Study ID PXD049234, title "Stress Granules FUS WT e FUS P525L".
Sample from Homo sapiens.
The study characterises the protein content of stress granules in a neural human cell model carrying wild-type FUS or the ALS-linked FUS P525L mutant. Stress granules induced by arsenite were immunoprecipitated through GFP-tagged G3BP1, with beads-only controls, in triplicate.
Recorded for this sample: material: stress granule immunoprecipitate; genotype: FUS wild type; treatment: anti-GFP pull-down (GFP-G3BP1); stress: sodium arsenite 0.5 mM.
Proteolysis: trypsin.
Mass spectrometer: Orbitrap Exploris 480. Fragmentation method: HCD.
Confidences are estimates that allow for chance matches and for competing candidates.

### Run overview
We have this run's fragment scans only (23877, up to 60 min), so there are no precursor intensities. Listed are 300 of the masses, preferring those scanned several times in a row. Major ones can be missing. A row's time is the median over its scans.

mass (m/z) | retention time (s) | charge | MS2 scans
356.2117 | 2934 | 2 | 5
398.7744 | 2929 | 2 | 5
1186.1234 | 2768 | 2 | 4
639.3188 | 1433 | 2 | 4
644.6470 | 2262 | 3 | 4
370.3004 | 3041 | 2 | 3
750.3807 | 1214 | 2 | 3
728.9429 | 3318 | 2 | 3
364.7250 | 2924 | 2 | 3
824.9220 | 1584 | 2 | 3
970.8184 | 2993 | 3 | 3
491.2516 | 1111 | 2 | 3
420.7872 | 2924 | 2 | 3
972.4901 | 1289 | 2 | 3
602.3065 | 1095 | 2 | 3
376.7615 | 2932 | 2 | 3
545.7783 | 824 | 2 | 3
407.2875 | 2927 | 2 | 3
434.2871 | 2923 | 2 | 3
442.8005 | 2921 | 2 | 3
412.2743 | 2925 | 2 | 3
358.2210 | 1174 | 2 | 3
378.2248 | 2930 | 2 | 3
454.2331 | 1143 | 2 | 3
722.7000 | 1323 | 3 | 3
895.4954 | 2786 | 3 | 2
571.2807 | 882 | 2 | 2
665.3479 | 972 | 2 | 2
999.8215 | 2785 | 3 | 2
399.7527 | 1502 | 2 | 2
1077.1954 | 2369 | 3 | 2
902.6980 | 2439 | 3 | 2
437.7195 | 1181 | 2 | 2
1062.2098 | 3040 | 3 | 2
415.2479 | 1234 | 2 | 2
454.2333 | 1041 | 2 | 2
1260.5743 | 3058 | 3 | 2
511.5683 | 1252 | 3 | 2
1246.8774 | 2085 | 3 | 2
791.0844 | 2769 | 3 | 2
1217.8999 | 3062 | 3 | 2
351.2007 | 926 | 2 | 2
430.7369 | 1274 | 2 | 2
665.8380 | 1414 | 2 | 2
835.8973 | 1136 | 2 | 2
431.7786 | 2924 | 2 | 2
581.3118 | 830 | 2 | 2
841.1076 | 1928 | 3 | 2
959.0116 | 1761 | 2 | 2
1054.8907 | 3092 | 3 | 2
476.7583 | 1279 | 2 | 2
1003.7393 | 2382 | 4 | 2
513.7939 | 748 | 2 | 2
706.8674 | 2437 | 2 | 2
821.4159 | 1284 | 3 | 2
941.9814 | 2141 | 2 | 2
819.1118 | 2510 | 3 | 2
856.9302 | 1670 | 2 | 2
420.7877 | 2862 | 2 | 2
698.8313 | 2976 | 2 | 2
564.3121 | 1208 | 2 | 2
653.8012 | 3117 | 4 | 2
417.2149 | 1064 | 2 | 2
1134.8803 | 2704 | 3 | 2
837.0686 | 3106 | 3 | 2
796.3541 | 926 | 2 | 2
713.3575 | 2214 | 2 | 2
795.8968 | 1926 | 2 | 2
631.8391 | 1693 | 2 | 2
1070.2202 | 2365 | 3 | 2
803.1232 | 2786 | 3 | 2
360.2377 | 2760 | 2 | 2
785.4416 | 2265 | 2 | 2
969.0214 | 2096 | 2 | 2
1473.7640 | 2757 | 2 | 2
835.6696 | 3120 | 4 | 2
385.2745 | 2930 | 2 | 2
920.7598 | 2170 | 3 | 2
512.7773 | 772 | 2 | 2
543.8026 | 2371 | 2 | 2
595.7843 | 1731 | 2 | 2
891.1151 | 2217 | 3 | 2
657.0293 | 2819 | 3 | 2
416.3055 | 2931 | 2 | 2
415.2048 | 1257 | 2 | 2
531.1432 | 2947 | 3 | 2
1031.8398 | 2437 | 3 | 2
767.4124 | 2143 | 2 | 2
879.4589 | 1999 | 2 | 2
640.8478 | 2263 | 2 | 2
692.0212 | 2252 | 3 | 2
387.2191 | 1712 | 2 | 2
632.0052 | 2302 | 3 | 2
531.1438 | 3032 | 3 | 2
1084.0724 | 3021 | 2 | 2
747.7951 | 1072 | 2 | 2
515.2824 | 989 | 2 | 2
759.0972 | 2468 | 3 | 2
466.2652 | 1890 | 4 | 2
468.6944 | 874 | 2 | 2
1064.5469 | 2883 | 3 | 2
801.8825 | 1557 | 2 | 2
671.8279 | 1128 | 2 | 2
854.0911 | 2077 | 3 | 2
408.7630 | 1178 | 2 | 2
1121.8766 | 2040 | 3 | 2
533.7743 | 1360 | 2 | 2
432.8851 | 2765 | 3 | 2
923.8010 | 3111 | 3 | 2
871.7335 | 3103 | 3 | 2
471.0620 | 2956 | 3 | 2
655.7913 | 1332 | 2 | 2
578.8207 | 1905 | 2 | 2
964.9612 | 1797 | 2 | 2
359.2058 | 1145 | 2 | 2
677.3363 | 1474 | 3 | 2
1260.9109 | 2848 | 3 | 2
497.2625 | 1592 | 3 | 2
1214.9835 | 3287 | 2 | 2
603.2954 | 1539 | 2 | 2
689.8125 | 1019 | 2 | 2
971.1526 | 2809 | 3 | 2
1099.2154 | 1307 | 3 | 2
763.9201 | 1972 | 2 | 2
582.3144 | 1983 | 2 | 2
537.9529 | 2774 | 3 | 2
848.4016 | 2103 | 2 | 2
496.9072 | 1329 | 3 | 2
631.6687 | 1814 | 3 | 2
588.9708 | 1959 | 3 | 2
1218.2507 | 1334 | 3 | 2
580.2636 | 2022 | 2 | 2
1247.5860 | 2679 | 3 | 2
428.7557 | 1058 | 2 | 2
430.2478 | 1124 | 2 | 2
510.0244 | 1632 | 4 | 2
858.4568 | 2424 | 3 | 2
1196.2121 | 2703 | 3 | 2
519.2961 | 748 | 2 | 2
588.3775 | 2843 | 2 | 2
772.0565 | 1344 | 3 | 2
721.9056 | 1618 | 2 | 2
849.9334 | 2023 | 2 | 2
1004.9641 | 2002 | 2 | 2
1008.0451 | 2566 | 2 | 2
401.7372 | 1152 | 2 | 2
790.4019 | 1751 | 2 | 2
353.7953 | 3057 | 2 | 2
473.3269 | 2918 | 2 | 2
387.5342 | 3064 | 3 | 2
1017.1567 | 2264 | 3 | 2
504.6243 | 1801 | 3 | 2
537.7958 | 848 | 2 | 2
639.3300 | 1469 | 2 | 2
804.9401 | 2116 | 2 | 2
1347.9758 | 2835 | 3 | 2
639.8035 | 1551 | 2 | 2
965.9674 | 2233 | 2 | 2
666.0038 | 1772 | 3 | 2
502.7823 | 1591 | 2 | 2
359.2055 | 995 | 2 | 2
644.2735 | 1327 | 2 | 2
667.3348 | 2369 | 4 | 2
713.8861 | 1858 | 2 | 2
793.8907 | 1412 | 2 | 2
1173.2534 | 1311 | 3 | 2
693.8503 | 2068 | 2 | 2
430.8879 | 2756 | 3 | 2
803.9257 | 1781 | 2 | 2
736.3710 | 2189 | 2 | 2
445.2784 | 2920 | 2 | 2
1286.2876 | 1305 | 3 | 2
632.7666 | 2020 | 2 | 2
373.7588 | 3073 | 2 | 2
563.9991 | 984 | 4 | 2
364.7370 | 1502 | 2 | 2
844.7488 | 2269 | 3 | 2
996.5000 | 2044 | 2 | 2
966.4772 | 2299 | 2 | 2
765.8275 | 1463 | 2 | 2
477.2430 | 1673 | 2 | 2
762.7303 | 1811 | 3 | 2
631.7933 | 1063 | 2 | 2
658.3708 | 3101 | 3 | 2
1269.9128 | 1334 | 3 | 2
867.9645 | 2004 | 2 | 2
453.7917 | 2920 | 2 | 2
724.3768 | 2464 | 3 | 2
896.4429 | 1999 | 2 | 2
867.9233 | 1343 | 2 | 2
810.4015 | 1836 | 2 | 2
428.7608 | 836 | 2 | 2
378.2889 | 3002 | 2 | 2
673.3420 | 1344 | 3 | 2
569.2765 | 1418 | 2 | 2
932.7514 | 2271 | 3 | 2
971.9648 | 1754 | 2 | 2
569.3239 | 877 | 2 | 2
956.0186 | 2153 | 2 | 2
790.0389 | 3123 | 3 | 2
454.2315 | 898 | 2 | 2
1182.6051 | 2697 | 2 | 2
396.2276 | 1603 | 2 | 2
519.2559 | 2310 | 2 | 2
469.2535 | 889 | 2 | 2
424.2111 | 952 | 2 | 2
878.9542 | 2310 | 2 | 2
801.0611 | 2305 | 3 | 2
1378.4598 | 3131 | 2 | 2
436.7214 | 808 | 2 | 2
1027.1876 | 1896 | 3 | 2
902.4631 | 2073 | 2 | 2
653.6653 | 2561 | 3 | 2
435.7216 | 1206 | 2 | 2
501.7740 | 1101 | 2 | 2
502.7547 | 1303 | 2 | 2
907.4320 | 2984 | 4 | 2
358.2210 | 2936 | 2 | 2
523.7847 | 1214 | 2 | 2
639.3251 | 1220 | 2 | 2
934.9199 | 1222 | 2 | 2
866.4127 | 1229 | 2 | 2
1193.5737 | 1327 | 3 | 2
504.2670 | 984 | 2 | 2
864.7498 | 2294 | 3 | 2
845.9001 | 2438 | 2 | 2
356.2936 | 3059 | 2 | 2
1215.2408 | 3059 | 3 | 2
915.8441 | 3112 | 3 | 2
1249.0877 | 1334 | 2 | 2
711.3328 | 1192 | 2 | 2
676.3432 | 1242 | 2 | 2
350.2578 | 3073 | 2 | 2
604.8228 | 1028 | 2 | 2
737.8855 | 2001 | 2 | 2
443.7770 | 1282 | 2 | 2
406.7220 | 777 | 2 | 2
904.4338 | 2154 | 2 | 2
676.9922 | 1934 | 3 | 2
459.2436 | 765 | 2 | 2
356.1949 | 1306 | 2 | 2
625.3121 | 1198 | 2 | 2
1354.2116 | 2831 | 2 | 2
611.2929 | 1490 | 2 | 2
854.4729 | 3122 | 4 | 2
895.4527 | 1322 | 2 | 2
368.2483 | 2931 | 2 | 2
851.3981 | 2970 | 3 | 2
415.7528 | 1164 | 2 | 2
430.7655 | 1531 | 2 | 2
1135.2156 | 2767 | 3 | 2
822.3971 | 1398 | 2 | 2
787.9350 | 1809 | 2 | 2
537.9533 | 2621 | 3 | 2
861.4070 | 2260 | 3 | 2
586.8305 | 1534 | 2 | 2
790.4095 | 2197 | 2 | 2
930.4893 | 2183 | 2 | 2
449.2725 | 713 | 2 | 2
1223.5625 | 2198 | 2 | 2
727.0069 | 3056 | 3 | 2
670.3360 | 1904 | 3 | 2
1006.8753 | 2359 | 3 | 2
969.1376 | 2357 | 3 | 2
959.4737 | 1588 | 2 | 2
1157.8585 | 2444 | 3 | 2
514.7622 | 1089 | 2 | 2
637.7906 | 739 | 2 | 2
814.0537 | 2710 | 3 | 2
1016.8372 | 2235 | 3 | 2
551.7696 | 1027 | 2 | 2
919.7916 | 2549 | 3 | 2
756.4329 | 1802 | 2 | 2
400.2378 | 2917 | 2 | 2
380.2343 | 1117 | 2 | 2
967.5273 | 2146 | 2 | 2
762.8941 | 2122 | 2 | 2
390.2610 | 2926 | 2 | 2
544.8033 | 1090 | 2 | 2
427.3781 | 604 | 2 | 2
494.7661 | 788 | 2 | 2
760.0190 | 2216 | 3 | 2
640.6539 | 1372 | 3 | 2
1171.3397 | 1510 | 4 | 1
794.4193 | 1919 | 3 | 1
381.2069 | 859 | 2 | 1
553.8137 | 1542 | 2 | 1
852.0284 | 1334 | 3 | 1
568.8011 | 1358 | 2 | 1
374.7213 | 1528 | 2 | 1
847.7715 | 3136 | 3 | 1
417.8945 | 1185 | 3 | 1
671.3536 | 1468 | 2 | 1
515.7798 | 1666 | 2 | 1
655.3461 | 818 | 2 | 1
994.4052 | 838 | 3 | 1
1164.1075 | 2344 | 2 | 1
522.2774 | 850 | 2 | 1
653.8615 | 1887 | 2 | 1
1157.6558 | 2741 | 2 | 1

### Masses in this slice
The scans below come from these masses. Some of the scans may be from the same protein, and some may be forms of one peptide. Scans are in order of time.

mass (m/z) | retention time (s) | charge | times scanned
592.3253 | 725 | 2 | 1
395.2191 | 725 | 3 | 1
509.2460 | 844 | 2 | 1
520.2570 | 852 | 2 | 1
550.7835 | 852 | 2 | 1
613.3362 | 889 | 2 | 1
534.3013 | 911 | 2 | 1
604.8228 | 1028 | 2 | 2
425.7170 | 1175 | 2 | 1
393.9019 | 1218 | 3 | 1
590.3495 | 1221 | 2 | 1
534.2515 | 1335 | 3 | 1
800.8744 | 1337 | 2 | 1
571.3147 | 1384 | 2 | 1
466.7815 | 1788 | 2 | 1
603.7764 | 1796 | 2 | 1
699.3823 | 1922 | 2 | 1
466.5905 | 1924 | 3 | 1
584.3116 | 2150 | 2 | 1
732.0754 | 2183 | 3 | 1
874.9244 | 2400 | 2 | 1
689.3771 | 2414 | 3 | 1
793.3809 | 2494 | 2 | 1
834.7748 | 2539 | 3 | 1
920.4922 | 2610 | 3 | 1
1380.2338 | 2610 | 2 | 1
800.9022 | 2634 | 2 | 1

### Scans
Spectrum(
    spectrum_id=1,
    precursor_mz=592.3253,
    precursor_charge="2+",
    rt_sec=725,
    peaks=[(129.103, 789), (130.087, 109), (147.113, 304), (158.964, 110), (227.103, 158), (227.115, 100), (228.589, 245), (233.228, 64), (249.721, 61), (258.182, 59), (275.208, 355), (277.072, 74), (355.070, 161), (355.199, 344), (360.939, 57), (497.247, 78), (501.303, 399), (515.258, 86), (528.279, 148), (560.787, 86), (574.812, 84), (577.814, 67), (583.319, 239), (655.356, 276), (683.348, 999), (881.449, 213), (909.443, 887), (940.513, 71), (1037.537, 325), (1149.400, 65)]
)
Identified fragments:
- 129.103: y1-H2O
- 130.087: y1-NH3
- 147.113: y1
- 227.103: internal PE
- 227.115: b2-NH3
- 258.182: y2-NH3
- 275.208: y2
- 355.199: internal PEK
- 497.247: b5-H2O
- 501.303: y4
- 515.258: b5
- 583.319: precursor-H2O^2+
- 655.356: a7
- 683.348: b7
- 881.449: a9
- 909.443: b9
- 940.513: y9
- 1037.537: b10
Candidates, best first:
1) SRSPSPAPEKK: very strong
From: Serine/arginine repetitive matrix protein 1 (SRRM1, Q8IYB3)

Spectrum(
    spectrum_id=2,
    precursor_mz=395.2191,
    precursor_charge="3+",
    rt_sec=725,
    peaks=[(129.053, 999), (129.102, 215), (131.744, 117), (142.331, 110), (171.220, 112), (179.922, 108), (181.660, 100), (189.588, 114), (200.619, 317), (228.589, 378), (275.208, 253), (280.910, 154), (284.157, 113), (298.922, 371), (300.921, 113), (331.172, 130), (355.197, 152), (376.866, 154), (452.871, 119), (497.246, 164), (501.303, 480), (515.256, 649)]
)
The same neutral mass as scan 1, in a different charge state and at about the same time. The peaks in common include scan 1's b5, y2 and y4.
Identified fragments:
- 129.102: y1-H2O
- 275.208: y2
- 331.172: b3
- 355.197: internal PEK
- 497.246: b5-H2O
- 501.303: y4
- 515.256: b5
Candidates, best first:
1) SRSPSPAPEKK: strong
From: Serine/arginine repetitive matrix protein 1 (SRRM1, Q8IYB3)

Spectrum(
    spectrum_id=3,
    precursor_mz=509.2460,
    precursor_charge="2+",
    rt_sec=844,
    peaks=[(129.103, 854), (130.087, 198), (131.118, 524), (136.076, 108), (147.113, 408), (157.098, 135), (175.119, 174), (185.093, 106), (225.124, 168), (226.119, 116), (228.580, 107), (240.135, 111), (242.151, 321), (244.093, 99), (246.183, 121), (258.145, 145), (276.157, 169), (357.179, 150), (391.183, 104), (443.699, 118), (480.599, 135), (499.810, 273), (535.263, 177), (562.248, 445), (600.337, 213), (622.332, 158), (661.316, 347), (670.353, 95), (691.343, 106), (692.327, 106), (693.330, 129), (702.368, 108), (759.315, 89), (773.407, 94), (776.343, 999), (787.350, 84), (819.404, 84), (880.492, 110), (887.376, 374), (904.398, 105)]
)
Identified fragments:
- 129.103: y1-H2O
- 130.087: y1-NH3
- 147.113: y1
- 157.098: internal VG
- 225.124: b2-NH3
- 242.151: b2
- 244.093: internal QD
- 258.145: y2-H2O
- 276.157: y2
- 357.179: b3
- 391.183: y3
- 443.699: y8-H2O^2+
- 562.248: y5
- 661.316: y6
- 759.315: y7-NH3
- 776.343: y7
- 887.376: y8-NH3
- 904.398: y8
Candidates, best first:
1) LQDVGNDEK: very strong
From: Centrosomal protein of 192 kDa (CEP192, Q8TEP8)

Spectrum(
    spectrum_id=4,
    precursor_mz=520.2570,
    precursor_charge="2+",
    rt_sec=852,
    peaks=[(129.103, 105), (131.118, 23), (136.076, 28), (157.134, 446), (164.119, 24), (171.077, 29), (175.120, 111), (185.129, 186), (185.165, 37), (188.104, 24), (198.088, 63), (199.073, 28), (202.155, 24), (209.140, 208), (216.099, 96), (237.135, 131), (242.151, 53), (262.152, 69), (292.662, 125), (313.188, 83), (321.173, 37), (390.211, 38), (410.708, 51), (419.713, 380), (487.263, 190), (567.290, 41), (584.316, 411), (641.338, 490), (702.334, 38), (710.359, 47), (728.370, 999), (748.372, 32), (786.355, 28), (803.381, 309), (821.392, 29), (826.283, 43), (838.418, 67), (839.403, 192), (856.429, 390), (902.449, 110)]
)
Identified fragments:
- 175.120: y1
- 209.140: a2
- 237.135: b2
- 702.334: y5
- 786.355: y6-NH3
- 803.381: y6
- 902.449: y7
Candidates, best first:
1) HVTFENHR: very strong
From: Centrosomal protein of 192 kDa (CEP192, Q8TEP8)

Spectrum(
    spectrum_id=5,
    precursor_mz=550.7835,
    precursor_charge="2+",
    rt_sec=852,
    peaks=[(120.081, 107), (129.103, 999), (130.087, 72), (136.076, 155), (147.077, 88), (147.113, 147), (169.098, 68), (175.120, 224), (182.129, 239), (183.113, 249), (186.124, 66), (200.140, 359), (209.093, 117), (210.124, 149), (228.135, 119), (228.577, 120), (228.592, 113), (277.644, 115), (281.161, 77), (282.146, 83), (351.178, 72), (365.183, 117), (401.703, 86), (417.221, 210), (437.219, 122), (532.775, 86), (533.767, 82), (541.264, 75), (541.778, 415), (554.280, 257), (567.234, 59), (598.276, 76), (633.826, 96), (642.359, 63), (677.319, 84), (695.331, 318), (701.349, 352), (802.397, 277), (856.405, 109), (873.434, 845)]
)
Identified fragments:
- 120.081: imm F
- 175.120: y1
- 200.140: a2
- 210.124: b2-H2O
- 228.135: b2
- 277.644: y4^2+
- 281.161: b3-H2O
- 282.146: b3-NH3
- 351.178: y5^2+
- 401.703: y6^2+
- 417.221: y3
- 437.219: y7^2+
- 541.778: precursor-H2O^2+
- 554.280: y4
- 701.349: y5
- 802.397: y6
- 856.405: y7-NH3
- 873.434: y7
Candidates, best first:
1) QVATFHNQR: very strong
From: Ribosome production factor 1 (RPF1, Q9H9Y2)

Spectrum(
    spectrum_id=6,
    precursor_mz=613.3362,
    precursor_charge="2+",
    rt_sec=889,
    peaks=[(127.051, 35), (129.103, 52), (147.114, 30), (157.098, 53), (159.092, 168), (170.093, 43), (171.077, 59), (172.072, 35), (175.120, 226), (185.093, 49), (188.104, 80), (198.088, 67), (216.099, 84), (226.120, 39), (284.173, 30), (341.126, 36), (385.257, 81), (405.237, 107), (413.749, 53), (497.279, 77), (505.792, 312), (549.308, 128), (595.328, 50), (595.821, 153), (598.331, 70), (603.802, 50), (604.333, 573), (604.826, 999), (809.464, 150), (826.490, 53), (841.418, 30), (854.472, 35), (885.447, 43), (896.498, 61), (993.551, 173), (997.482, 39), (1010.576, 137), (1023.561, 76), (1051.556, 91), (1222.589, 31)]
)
Identified fragments:
- 157.098: internal SP-CO
- 175.120: y1
- 185.093: internal SP
- 188.104: a2
- 198.088: b2-H2O
- 216.099: b2
- 385.257: y3
- 405.237: y7-NH3^2+
- 413.749: y7^2+
- 497.279: y9-NH3^2+
- 505.792: y9^2+
- 549.308: y10^2+
- 604.333: precursor-H2O^2+
- 604.826: precursor-NH3^2+
- 809.464: y7-NH3
- 826.490: y7
- 841.418: b8
- 896.498: y8-NH3
- 993.551: y9-NH3
- 1010.576: y9
- 1023.561: a10
- 1051.556: b10
Candidates, best first:
1) QSPSPSTRPIR: very strong
From: Serine/arginine repetitive matrix protein 1 (SRRM1, Q8IYB3)

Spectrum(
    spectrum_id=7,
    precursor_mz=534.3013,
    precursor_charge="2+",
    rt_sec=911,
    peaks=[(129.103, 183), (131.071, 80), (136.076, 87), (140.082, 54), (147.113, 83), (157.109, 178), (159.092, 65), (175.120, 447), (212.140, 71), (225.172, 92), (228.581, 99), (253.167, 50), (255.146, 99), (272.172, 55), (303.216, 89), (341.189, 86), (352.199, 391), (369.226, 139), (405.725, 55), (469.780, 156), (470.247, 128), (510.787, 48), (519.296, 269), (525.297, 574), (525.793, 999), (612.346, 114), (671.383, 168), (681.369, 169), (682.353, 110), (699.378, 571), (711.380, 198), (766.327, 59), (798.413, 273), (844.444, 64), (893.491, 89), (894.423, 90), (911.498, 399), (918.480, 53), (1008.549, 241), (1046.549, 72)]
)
Identified fragments:
- 157.109: y1-H2O
- 175.120: y1
- 253.167: b2-NH3
- 255.146: y2-NH3
- 272.172: y2
- 341.189: b7-H2O^2+
- 352.199: y3-NH3
- 369.226: y3
- 525.297: precursor-H2O^2+
- 525.793: precursor-NH3^2+
- 612.346: b6
- 671.383: a7
- 681.369: b7-H2O
- 682.353: b7-NH3
- 699.378: b7
- 711.380: y7
- 798.413: y8
- 893.491: b9
- 911.498: y9
Candidates, best first:
1) RLSPSASPPR: very strong
From: Serine/arginine repetitive matrix protein 1 (SRRM1, Q8IYB3)

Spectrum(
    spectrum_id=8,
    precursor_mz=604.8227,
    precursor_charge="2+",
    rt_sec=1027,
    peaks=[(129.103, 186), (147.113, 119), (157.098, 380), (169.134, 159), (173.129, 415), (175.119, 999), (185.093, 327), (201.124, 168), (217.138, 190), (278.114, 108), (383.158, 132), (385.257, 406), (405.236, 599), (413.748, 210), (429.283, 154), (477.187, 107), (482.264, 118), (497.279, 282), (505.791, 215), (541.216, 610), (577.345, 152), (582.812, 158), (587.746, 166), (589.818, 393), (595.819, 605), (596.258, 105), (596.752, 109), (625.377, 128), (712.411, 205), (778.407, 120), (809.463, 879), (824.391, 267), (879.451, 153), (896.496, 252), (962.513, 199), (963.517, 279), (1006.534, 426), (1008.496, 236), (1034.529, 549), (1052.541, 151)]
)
Relative to scan 6, this peptide measures about 17.03 Da lighter. The peaks in common include that scan's y1, y3, y7^2+ and y9^2+. Moved by the same mass: scan 6's b8 to 824.391, b10 to 1034.529.
Identified fragments:
- 157.098: internal SP-CO
- 175.119: y1
- 185.093: internal SP
- 278.114: b3-H2O
- 383.158: b4
- 385.257: y3
- 405.236: y7-NH3^2+
- 413.748: y7^2+
- 497.279: y9-NH3^2+
- 505.791: y9^2+
- 595.819: precursor-H2O^2+
- 625.377: y5-NH3
- 712.411: y6-NH3
- 809.463: y7-NH3
- 824.391: b8
- 896.496: y8-NH3
- 1006.534: a10
- 1034.529: b10
Candidates, best first:
1) (pyro)-QSPSPSTRPIR: strong
From: Serine/arginine repetitive matrix protein 1 (SRRM1, Q8IYB3)

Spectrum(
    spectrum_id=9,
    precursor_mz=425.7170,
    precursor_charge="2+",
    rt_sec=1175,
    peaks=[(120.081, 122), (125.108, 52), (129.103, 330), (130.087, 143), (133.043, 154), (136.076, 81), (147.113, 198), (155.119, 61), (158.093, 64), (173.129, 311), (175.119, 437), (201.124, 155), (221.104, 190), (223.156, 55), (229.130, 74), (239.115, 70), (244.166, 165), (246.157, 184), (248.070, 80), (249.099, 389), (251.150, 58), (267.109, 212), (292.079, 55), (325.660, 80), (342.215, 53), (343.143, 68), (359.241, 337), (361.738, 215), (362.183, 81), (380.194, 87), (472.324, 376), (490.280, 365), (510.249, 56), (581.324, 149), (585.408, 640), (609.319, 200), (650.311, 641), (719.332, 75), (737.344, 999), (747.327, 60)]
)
Identified fragments:
- 133.043: imm C(cam)
- 158.093: y1-NH3
- 173.129: a2
- 175.119: y1
- 201.124: b2
- 229.130: y2-NH3
- 246.157: y2
- 248.070: internal SC(cam)
- 292.079: internal C(cam)M
- 325.660: y5^2+
- 342.215: y3-NH3
- 343.143: b3-H2O
- 359.241: y3
- 490.280: y4
- 650.311: y5
- 719.332: y6-H2O
- 737.344: y6
Candidates, best first:
1) LSC(cam)MLAR: very strong
From: Centrosomal protein of 192 kDa (CEP192, Q8TEP8)

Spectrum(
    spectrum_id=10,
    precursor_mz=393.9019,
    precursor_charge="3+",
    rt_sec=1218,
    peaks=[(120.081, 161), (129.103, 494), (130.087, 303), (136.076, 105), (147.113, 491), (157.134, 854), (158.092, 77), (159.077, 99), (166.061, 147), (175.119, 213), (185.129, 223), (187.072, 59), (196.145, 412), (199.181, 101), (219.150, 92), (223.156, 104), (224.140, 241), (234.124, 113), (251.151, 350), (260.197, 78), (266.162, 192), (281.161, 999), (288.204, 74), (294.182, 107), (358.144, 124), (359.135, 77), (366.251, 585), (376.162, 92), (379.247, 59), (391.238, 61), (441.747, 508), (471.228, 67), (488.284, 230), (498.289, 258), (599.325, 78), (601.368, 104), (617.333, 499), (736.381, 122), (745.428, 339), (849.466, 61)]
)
Identified fragments:
- 129.103: y1-H2O
- 130.087: y1-NH3
- 147.113: y1
- 157.134: a2
- 185.129: b2
- 260.197: y2
- 358.144: internal PEM
- 379.247: internal LHK
- 391.238: y3
- 441.747: y7^2+
- 471.228: internal PEMI
- 498.289: y8^2+
- 599.325: y5-H2O
- 617.333: y5
- 745.428: y6
Candidates, best first:
1) ALLHKPEMIK: very strong
From: Centrosomal protein of 192 kDa (CEP192, Q8TEP8)

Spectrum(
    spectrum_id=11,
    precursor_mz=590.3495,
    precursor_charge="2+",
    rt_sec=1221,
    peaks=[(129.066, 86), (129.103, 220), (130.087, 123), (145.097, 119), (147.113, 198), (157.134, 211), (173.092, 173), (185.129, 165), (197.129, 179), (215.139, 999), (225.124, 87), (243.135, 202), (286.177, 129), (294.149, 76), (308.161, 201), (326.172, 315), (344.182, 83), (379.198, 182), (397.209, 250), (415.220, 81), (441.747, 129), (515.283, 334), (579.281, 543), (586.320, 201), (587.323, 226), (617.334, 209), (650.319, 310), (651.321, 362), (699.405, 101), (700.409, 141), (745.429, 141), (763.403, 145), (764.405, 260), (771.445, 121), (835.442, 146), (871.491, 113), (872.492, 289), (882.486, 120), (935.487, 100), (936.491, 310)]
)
Same neutral mass as scan 10, at another charge and at about the same time. The peaks in common include that scan's b2, y1, y5, y6 and y7^2+.
Identified fragments:
- 129.103: y1-H2O
- 130.087: y1-NH3
- 147.113: y1
- 157.134: a2
- 185.129: b2
- 441.747: y7^2+
- 617.334: y5
- 745.429: y6
- 771.445: b7-H2O
- 882.486: y7
Candidates, best first:
1) ALLHKPEMIK: very strong
From: Centrosomal protein of 192 kDa (CEP192, Q8TEP8)

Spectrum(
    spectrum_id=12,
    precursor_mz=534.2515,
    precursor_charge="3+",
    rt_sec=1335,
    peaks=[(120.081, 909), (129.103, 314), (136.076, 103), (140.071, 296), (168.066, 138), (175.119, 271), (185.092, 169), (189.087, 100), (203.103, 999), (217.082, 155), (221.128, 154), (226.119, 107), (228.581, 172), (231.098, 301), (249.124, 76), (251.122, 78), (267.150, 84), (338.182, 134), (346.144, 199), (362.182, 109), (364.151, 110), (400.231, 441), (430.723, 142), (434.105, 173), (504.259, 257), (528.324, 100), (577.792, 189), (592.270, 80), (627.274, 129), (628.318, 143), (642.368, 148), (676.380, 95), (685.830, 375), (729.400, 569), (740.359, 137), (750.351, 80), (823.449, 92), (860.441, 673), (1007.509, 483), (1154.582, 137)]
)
Identified fragments:
- 120.081: imm F
- 175.119: y1
- 189.087: internal DT-CO
- 203.103: a2
- 217.082: internal DT
- 221.128: internal TF-CO
- 226.119: internal PQ
- 231.098: b2
- 249.124: internal TF
- 364.151: internal DTF
- 400.231: y3
- 430.723: y7^2+
- 504.259: y8^2+
- 528.324: y4
- 577.792: y9^2+
- 628.318: y10^2+
- 642.368: y5
- 685.830: y11^2+
- 729.400: y6
- 750.351: y12^2+
- 860.441: y7
- 1007.509: y8
- 1154.582: y9
Candidates, best first:
1) TEDTFFMSNKPQR: very strong
From: Centrosomal protein of 192 kDa (CEP192, Q8TEP8)

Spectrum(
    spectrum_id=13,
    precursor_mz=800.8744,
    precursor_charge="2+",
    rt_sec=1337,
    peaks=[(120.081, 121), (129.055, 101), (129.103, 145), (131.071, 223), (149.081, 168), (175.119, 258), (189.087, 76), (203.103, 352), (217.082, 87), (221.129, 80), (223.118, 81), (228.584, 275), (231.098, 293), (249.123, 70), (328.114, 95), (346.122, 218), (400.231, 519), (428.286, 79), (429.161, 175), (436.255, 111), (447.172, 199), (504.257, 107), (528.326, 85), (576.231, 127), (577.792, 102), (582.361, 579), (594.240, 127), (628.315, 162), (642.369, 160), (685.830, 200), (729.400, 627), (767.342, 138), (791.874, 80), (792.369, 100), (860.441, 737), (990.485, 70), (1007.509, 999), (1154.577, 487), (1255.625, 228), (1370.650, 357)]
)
The same neutral mass as scan 12, at another charge and at about the same time. Recurring here: scan 12's y6, y7, y8, y8^2+, y9, y9^2+, y10^2+ and y11^2+.
Identified fragments:
- 120.081: imm F
- 175.119: y1
- 189.087: internal DT-CO
- 203.103: a2
- 217.082: internal DT
- 221.129: internal TF-CO
- 231.098: b2
- 249.123: internal TF
- 328.114: b3-H2O
- 346.122: b3
- 400.231: y3
- 429.161: b4-H2O
- 447.172: b4
- 504.257: y8^2+
- 528.326: y4
- 576.231: b5-H2O
- 577.792: y9^2+
- 594.240: b5
- 628.315: y10^2+
- 642.369: y5
- 685.830: y11^2+
- 729.400: y6
- 791.874: precursor-H2O^2+
- 792.369: precursor-NH3^2+
- 860.441: y7
- 990.485: y8-NH3
- 1007.509: y8
- 1154.577: y9
- 1255.625: y10
- 1370.650: y11
Candidates, best first:
1) TEDTFFMSNKPQR: very strong
From: Centrosomal protein of 192 kDa (CEP192, Q8TEP8)

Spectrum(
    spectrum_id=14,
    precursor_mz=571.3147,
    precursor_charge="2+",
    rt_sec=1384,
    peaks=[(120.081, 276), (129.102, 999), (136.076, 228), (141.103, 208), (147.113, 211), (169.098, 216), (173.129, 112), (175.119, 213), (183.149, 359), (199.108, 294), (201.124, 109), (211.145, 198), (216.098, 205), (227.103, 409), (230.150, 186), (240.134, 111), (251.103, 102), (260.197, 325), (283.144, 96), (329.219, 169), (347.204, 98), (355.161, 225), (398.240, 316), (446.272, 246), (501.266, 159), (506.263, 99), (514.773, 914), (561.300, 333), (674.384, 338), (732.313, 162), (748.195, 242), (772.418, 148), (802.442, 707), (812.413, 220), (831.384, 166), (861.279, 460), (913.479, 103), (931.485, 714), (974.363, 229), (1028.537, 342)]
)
Identified fragments:
- 173.129: internal VT-CO
- 175.119: y1
- 183.149: a2
- 199.108: internal PE-CO
- 201.124: internal VT
- 211.145: b2
- 227.103: internal PE
- 347.204: y3
- 355.161: internal PEQ
- 446.272: y4
- 506.263: y9-NH3^2+
- 514.773: y9^2+
- 561.300: y5
- 674.384: y6
- 802.442: y7
- 913.479: y8-H2O
- 931.485: y8
- 1028.537: y9
Candidates, best first:
1) IPEQLDVTAR: very strong
From: Centrosomal protein of 192 kDa (CEP192, Q8TEP8)

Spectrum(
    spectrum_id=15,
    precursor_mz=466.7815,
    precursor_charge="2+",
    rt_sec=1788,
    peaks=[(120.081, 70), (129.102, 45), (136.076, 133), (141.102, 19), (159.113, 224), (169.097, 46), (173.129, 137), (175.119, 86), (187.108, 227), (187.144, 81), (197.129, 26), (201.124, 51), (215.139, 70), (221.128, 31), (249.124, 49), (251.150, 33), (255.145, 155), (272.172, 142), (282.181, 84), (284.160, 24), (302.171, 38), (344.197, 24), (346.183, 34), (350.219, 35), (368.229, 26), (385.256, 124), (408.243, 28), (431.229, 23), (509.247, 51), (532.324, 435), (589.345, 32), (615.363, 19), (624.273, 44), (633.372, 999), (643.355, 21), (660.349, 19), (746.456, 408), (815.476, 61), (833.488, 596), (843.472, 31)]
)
Identified fragments:
- 120.081: imm F
- 159.113: a2
- 169.097: b2-H2O
- 173.129: internal SI-CO
- 175.119: y1
- 187.108: b2
- 187.144: internal IT-CO
- 197.129: internal IT-H2O
- 201.124: internal SI
- 215.139: internal IT
- 221.128: internal TF-CO
- 249.124: internal TF
- 255.145: y2-NH3
- 272.172: y2
- 282.181: b3-H2O
- 284.160: internal SIT-H2O
- 302.171: internal SIT
- 368.229: y3-NH3
- 385.256: y3
- 408.243: y7-H2O^2+
- 532.324: y4
- 615.363: y5-H2O
- 633.372: y5
- 746.456: y6
- 815.476: y7-H2O
- 833.488: y7
Candidates, best first:
1) VSITFLPR: very strong
From: Centrosomal protein of 192 kDa (CEP192, Q8TEP8)

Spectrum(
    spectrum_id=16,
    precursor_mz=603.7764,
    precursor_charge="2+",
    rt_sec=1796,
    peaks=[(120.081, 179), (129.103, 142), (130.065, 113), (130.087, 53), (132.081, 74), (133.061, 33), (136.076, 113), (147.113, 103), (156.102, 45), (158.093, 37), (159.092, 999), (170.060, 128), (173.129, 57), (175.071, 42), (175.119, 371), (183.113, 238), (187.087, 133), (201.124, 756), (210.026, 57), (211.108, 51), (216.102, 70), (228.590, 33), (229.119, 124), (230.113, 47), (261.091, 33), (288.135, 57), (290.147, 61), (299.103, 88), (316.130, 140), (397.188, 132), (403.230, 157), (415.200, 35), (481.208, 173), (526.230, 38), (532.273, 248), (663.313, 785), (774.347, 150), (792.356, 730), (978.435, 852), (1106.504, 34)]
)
Identified fragments:
- 158.093: y1-NH3
- 159.092: imm W
- 175.119: y1
- 201.124: a2
- 211.108: b2-H2O
- 229.119: b2
- 261.091: internal EM
- 288.135: internal WE-CO
- 290.147: y2
- 316.130: internal WE
- 397.188: b3-H2O
- 403.230: y3
- 415.200: b3
- 481.208: y7-NH3^2+
- 526.230: b4-H2O
- 532.273: y4
- 663.313: y5
- 774.347: y6-H2O
- 792.356: y6
- 978.435: y7
Candidates, best first:
1) EVWEMELDR: very strong
From: RING finger protein 214 (RNF214, Q8ND24)

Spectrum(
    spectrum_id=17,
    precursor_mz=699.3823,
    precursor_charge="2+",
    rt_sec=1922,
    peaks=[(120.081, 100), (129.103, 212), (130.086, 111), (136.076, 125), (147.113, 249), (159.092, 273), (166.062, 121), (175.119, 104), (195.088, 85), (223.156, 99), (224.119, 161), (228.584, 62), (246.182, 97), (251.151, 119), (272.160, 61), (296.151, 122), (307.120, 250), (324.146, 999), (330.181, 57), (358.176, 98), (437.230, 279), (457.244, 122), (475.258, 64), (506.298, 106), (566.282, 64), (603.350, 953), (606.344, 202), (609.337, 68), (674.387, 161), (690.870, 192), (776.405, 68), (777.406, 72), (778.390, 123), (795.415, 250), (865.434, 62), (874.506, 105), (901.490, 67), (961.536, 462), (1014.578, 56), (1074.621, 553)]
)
Identified fragments:
- 129.103: y1-H2O
- 130.086: y1-NH3
- 136.076: imm Y
- 147.113: y1
- 159.092: imm W
- 223.156: internal HL-CO
- 246.182: y2
- 251.151: internal HL
- 272.160: internal SLA
- 296.151: a2
- 324.146: b2
- 358.176: internal PPY
- 437.230: b3
- 457.244: internal PPYV
- 506.298: y4
- 603.350: y5
- 606.344: y11^2+
- 674.387: y6
- 690.870: precursor-NH3^2+
- 777.406: b7-H2O
- 795.415: b7
- 874.506: y8
- 961.536: y9
- 1074.621: y10
Candidates, best first:
1) WHLSSLAPPYVK: very strong
From: Centrosomal protein of 192 kDa (CEP192, Q8TEP8)

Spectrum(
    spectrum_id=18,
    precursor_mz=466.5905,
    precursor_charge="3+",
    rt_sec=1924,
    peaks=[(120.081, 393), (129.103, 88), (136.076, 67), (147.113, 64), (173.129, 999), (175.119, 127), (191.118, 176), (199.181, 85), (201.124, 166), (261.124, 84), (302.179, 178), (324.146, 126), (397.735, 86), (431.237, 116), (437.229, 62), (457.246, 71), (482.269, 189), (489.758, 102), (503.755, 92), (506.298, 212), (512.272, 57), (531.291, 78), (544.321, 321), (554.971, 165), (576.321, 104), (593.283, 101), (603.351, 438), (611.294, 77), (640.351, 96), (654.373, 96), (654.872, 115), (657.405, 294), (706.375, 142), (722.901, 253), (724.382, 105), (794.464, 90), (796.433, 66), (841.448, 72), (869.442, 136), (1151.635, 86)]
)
Same neutral mass as scan 17, in a different charge state and at about the same time. Recurring here: that scan's b2, b3, y1, y4 and y5.
Identified fragments:
- 129.103: y1-H2O
- 136.076: imm Y
- 147.113: y1
- 302.179: y5^2+
- 324.146: b2
- 437.229: b3
- 457.246: internal PPYV
- 506.298: y4
- 593.283: b5-H2O
- 603.351: y5
- 611.294: b5
- 706.375: b6-H2O
- 724.382: b6
Candidates, best first:
1) WHLSSLAPPYVK: very strong
From: Centrosomal protein of 192 kDa (CEP192, Q8TEP8)
Looks chimeric with: SLAFHRPPYHLLQQR/4 at m/z 466.51, with y1 175.119, b2 201.124, y3 431.237, y4 544.321, y5 657.405, y6 794.464, y9 1151.635

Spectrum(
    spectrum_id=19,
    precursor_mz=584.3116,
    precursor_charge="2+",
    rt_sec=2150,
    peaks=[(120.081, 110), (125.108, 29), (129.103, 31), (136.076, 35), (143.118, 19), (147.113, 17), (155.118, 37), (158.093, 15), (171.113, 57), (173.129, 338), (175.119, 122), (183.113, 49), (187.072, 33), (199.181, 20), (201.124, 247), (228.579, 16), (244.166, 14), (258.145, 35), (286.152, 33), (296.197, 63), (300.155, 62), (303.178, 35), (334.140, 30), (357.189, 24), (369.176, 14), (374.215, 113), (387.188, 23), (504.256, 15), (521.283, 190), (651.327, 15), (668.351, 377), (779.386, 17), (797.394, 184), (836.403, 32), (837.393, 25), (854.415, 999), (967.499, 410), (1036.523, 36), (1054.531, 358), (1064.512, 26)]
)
Identified fragments:
- 120.081: imm F
- 143.118: internal LG-CO
- 158.093: y1-NH3
- 171.113: internal LG
- 173.129: a2
- 175.119: y1
- 183.113: b2-H2O
- 187.072: internal GE
- 201.124: b2
- 258.145: internal SLG
- 286.152: y2-NH3
- 296.197: b3-H2O
- 300.155: internal LGE
- 303.178: y2
- 334.140: internal GEF
- 357.189: y3-NH3
- 374.215: y3
- 387.188: internal SLGE
- 504.256: y4-NH3
- 521.283: y4
- 651.327: y5-NH3
- 668.351: y5
- 779.386: y6-H2O
- 797.394: y6
- 836.403: y7-H2O
- 837.393: y7-NH3
- 854.415: y7
- 967.499: y8
- 1036.523: y9-H2O
- 1054.531: y9
Candidates, best first:
1) LSLGEFFAQR: very strong
From: Centrosomal protein of 192 kDa (CEP192, Q8TEP8)

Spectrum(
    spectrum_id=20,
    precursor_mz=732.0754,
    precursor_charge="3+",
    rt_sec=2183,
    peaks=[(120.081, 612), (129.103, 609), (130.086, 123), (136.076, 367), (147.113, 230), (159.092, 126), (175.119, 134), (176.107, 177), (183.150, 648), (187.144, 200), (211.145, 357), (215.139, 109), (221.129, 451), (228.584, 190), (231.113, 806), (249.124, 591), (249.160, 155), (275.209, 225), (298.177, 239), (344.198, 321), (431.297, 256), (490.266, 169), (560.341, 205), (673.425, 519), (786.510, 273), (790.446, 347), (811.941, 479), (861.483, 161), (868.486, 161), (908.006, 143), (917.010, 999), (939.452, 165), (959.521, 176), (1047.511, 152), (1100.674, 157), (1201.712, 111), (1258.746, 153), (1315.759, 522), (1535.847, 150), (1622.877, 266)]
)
Identified fragments:
- 120.081: imm F
- 129.103: y1-H2O
- 130.086: y1-NH3
- 136.076: imm Y
- 147.113: y1
- 183.150: internal IP-CO
- 187.144: internal TI-CO
- 211.145: internal IP
- 215.139: internal TI
- 221.129: a2
- 231.113: b2-H2O
- 249.124: b2
- 275.209: y2
- 298.177: internal PLS
- 344.198: b3-H2O
- 431.297: y4
- 560.341: y5
- 673.425: y6
- 786.510: y7
- 811.941: y16^2+
- 868.486: y17^2+
- 908.006: y18-H2O^2+
- 917.010: y18^2+
- 1100.674: y10
- 1201.712: y11
- 1258.746: y12
- 1315.759: y13
- 1535.847: y15
- 1622.877: y16
Candidates, best first:
1) FTIPLSGYGGTSNLILEGVKK: very strong
From: Centrosomal protein of 192 kDa (CEP192, Q8TEP8)

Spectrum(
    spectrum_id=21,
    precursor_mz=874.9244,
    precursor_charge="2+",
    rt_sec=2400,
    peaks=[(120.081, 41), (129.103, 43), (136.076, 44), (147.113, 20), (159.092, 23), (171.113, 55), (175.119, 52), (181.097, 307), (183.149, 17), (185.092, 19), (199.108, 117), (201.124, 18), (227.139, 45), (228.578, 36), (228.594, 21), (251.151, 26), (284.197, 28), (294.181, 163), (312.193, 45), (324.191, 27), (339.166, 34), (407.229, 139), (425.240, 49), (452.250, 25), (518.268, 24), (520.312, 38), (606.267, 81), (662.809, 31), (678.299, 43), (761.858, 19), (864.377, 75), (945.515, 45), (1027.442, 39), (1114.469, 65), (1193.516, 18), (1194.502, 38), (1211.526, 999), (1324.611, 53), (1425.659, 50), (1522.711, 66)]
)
Identified fragments:
- 136.076: imm Y
- 159.092: imm W
- 171.113: internal PT-CO
- 175.119: y1
- 181.097: internal PT-H2O
- 185.092: internal PS
- 199.108: internal PT
- 227.139: b2
- 294.181: internal LPT-H2O
- 312.193: internal LPT
- 324.191: b3
- 407.229: b4-H2O
- 425.240: b4
- 518.268: y4
- 520.312: b5-H2O
- 606.267: y9^2+
- 662.809: y10^2+
- 678.299: y5
- 761.858: y12^2+
- 864.377: y6
- 1027.442: y7
- 1114.469: y8
- 1193.516: y9-H2O
- 1194.502: y9-NH3
- 1211.526: y9
- 1324.611: y10
- 1425.659: y11
- 1522.711: y12
Candidates, best first:
1) (ac)-ALPTLPSYWC(cam)SQQR: very strong
From: Trichoplein keratin filament-binding protein (TCHP, Q9BT92)

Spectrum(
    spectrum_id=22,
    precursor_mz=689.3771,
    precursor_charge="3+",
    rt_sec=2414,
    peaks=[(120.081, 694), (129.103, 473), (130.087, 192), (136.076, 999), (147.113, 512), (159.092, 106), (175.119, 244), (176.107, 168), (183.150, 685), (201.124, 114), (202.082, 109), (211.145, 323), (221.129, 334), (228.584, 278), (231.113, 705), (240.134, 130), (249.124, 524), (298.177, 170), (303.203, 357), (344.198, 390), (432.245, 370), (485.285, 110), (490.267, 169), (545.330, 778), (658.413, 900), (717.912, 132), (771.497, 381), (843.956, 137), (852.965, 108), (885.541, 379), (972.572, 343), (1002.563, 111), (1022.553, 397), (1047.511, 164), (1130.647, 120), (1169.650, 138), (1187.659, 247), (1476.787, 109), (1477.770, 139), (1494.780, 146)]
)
Against scan 20, this peptide measures about 128.09 Da lighter. Shared peaks include that scan's b2 and y1. Moved by the same mass: that scan's y4 to 303.203 (y3 here), y5 to 432.245 (y4 here), y6 to 545.330 (y5 here), y7 to 658.413 (y6 here), y10 to 972.572 (y9 here).
Identified fragments:
- 120.081: imm F
- 129.103: y1-H2O
- 130.087: y1-NH3
- 136.076: imm Y
- 147.113: y1
- 183.150: internal IP-CO
- 201.124: internal LS
- 202.082: internal SN
- 211.145: internal IP
- 221.129: a2
- 231.113: b2-H2O
- 249.124: b2
- 298.177: internal PLS
- 303.203: y3
- 344.198: b3-H2O
- 432.245: y4
- 545.330: y5
- 658.413: y6
- 771.497: y7
- 843.956: y17-H2O^2+
- 852.965: y17^2+
- 885.541: y8
- 972.572: y9
- 1130.647: y11
- 1169.650: y12-H2O
- 1187.659: y12
- 1494.780: y15
Candidates, best first:
1) FTIPLSGYGGTSNLILEGVK: very strong
From: Centrosomal protein of 192 kDa (CEP192, Q8TEP8)

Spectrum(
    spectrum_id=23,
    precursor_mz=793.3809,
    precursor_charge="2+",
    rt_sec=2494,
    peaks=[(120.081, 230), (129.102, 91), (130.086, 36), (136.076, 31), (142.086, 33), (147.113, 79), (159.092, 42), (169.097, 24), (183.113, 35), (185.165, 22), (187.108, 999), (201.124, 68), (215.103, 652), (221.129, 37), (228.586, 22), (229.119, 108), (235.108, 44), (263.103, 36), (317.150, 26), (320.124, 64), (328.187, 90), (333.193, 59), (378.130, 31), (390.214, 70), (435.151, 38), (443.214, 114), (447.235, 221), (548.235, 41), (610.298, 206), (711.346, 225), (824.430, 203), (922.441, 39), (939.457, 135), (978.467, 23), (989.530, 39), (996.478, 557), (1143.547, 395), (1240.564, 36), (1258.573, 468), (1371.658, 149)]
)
Identified fragments:
- 120.081: imm F
- 129.102: y1-H2O
- 130.086: y1-NH3
- 136.076: imm Y
- 147.113: y1
- 159.092: imm W
- 187.108: a2
- 201.124: internal LD-CO
- 215.103: b2
- 229.119: internal LD
- 235.108: internal DF-CO
- 263.103: internal DF
- 320.124: internal DFG
- 328.187: b3
- 333.193: y2
- 390.214: y3
- 435.151: internal DFGD
- 443.214: b4
- 447.235: y4
- 610.298: y5
- 711.346: y6
- 824.430: y7
- 939.457: y8
- 978.467: y9-H2O
- 996.478: y9
- 1143.547: y10
- 1240.564: y11-H2O
- 1258.573: y11
- 1371.658: y12
Candidates, best first:
1) DVLDFGDLTYGGWK: very strong
From: Centrosomal protein of 192 kDa (CEP192, Q8TEP8)

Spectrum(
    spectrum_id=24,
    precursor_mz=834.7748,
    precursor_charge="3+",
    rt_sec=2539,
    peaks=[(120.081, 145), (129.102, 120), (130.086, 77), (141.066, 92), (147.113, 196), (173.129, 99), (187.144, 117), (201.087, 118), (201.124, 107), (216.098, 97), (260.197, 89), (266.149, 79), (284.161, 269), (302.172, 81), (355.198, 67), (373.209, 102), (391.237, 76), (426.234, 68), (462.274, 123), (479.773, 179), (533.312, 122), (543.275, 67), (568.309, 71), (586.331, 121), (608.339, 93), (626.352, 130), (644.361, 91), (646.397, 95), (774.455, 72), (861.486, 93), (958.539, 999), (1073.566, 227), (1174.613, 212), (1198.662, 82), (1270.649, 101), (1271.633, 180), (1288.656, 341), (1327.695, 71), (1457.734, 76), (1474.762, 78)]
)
Identified fragments:
- 129.102: y1-H2O
- 130.086: y1-NH3
- 147.113: y1
- 173.129: a2
- 201.087: internal AE
- 201.124: b2
- 216.098: internal NT
- 260.197: y2
- 284.161: b3-H2O
- 302.172: b3
- 373.209: internal STIA
- 391.237: y3
- 426.234: internal PSQL
- 462.274: y4
- 479.773: y9^2+
- 533.312: y5
- 568.309: internal PSQLAA
- 626.352: b7-H2O
- 644.361: b7
- 646.397: y6
- 774.455: y7
- 861.486: y8
- 958.539: y9
- 1073.566: y10
- 1174.613: y11
- 1270.649: y12-H2O
- 1271.633: y12-NH3
- 1288.656: y12
- 1457.734: y14-NH3
- 1474.762: y14
Candidates, best first:
1) ISTIASAIAEASVNTDPSQLAAMIK: strong
From: Centrosomal protein of 192 kDa (CEP192, Q8TEP8)

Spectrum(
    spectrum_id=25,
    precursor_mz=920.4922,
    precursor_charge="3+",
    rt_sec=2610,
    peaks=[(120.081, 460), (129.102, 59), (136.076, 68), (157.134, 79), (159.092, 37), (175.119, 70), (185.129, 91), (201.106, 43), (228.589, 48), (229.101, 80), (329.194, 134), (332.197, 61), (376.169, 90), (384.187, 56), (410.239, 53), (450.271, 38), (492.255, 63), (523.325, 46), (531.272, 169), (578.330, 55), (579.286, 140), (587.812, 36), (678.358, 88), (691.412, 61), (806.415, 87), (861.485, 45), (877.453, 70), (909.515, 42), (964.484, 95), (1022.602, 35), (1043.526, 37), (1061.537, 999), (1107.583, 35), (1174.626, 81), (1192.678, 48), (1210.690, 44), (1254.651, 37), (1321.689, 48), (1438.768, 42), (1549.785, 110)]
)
Identified fragments:
- 120.081: imm F
- 136.076: imm Y
- 157.134: a2
- 175.119: y1
- 185.129: b2
- 201.106: internal PM-CO
- 229.101: internal PM
- 329.194: y3
- 332.197: b3
- 376.169: internal PMF
- 384.187: internal PSAQ
- 410.239: internal PLAQ
- 450.271: internal PAPLA
- 492.255: y4
- 523.325: internal PLAQI
- 531.272: y10^2+
- 578.330: internal PAPLAQ
- 579.286: y5
- 587.812: y11^2+
- 678.358: y6
- 806.415: y7
- 877.453: y8
- 909.515: b9
- 964.484: y9
- 1022.602: b10
- 1043.526: y10-H2O
- 1061.537: y10
- 1174.626: y11
- 1192.678: b12-H2O
- 1210.690: b12
- 1321.689: y12
- 1438.768: b14
- 1549.785: y14
Candidates, best first:
1) ALFPAPLAQISTPMFLPSAQVSYPGR: very strong
From: RING finger protein 214 (RNF214, Q8ND24)

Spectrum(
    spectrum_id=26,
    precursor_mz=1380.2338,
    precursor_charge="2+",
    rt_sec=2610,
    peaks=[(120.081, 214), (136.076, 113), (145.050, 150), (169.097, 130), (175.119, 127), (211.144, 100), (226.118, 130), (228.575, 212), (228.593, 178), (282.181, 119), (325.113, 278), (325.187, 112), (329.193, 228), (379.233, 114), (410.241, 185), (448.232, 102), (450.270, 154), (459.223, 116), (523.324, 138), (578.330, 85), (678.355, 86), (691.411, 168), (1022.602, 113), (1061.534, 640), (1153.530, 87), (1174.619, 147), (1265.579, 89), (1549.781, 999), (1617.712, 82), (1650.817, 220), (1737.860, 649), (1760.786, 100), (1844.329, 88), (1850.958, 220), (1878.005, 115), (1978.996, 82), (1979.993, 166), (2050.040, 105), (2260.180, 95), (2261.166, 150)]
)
Same neutral mass as scan 25, in a different charge state and at about the same time. Shared peaks include scan 25's b10, y1, y3, y6, y10, y11 and y14.
Identified fragments:
- 120.081: imm F
- 136.076: imm Y
- 169.097: internal PA
- 175.119: y1
- 211.144: internal PL
- 282.181: internal APL
- 329.193: y3
- 379.233: internal PAPL
- 410.241: internal PLAQ
- 450.270: internal PAPLA
- 523.324: internal PLAQI
- 578.330: internal PAPLAQ
- 678.355: y6
- 1022.602: b10
- 1061.534: y10
- 1174.619: y11
- 1549.781: y14
- 1650.817: y15
- 1737.860: y16
- 1850.958: y17
- 1978.996: y18
- 1979.993: y18 isotope
- 2050.040: y19
- 2260.180: y21
- 2261.166: y21 isotope
Candidates, best first:
1) ALFPAPLAQISTPMFLPSAQVSYPGR: strong
From: RING finger protein 214 (RNF214, Q8ND24)

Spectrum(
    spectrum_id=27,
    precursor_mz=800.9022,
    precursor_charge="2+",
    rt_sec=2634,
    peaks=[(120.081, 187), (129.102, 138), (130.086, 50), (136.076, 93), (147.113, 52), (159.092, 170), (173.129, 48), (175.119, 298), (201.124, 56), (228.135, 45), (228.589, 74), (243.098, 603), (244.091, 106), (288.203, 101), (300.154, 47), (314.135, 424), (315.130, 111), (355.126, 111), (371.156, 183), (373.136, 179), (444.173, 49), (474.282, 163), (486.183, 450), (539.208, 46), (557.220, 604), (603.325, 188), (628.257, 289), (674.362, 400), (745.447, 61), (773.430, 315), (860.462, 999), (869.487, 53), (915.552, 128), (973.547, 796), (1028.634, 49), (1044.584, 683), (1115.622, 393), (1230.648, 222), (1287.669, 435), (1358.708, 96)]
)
Identified fragments:
- 159.092: imm W
- 173.129: internal LS-CO
- 175.119: y1
- 201.124: internal LS
- 243.098: b2
- 244.091: internal AGD
- 288.203: y2
- 300.154: internal VAE
- 314.135: b3
- 315.130: internal AGDA
- 371.156: b4
- 373.136: internal EAGD
- 474.282: y3
- 486.183: b5
- 539.208: b6-H2O
- 557.220: b6
- 603.325: y4
- 628.257: b7
- 674.362: y5
- 773.430: y6
- 860.462: y7
- 973.547: y8
- 1044.584: y9
- 1115.622: y10
- 1230.648: y11
- 1287.669: y12
- 1358.708: y13
Candidates, best first:
1) (ac)-AEAGDAALSVAEWLR: very strong
From: Arf-GAP with Rho-GAP domain, ANK repeat and PH domain-containing protein 1 (ARAP1, Q96P48)

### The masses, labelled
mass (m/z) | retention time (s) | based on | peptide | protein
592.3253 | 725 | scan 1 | SRSPSPAPEKK | SRRM1
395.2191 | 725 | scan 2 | SRSPSPAPEKK | SRRM1
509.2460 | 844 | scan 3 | LQDVGNDEK | CEP192
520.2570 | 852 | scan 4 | HVTFENHR | CEP192
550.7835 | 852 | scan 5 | QVATFHNQR | RPF1
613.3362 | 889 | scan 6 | QSPSPSTRPIR | SRRM1
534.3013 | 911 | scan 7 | RLSPSASPPR | SRRM1
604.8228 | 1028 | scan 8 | (pyro)-QSPSPSTRPIR | SRRM1
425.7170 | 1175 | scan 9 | LSC(cam)MLAR | CEP192
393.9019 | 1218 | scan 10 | ALLHKPEMIK | CEP192
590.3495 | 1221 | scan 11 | ALLHKPEMIK | CEP192
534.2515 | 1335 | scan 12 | TEDTFFMSNKPQR | CEP192
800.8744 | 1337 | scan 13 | TEDTFFMSNKPQR | CEP192
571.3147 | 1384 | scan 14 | IPEQLDVTAR | CEP192
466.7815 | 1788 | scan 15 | VSITFLPR | CEP192
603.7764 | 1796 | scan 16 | EVWEMELDR | RNF214
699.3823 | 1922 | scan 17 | WHLSSLAPPYVK | CEP192
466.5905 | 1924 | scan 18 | WHLSSLAPPYVK | CEP192
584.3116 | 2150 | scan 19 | LSLGEFFAQR | CEP192
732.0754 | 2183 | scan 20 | FTIPLSGYGGTSNLILEGVKK | CEP192
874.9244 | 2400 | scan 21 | (ac)-ALPTLPSYWC(cam)SQQR | TCHP
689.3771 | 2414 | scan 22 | FTIPLSGYGGTSNLILEGVK | CEP192
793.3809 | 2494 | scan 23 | DVLDFGDLTYGGWK | CEP192
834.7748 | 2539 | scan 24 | ISTIASAIAEASVNTDPSQLAAMIK | CEP192
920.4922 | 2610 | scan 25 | ALFPAPLAQISTPMFLPSAQVSYPGR | RNF214
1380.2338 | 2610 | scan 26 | ALFPAPLAQISTPMFLPSAQVSYPGR | RNF214
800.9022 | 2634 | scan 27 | (ac)-AEAGDAALSVAEWLR | ARAP1

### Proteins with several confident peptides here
- Scans 1, 2, 6, 7 and 8: 3 peptides of Serine/arginine repetitive matrix protein 1 (SRRM1, Q8IYB3). These scans cover residues 207-217, 387-396 and 712-722 of its 904 residues.
- Scans 3, 4, 9, 10, 11, 12, 13, 14, 15, 17, 18, 19, 20, 22, 23 and 24: 13 peptides of Centrosomal protein of 192 kDa (CEP192, Q8TEP8). These scans cover residues 579-588, 688-700, 715-739, 888-896, 949-956, 1503-1516, 1849-1855, 1871-1891, 1999-2008, 2306-2317, 2350-2357 and 2428-2437 of its 2537 residues.
- Scans 16, 25 and 26: 2 peptides of RING finger protein 214 (RNF214, Q8ND24). These scans cover residues 321-329 and 622-647 of its 703 residues.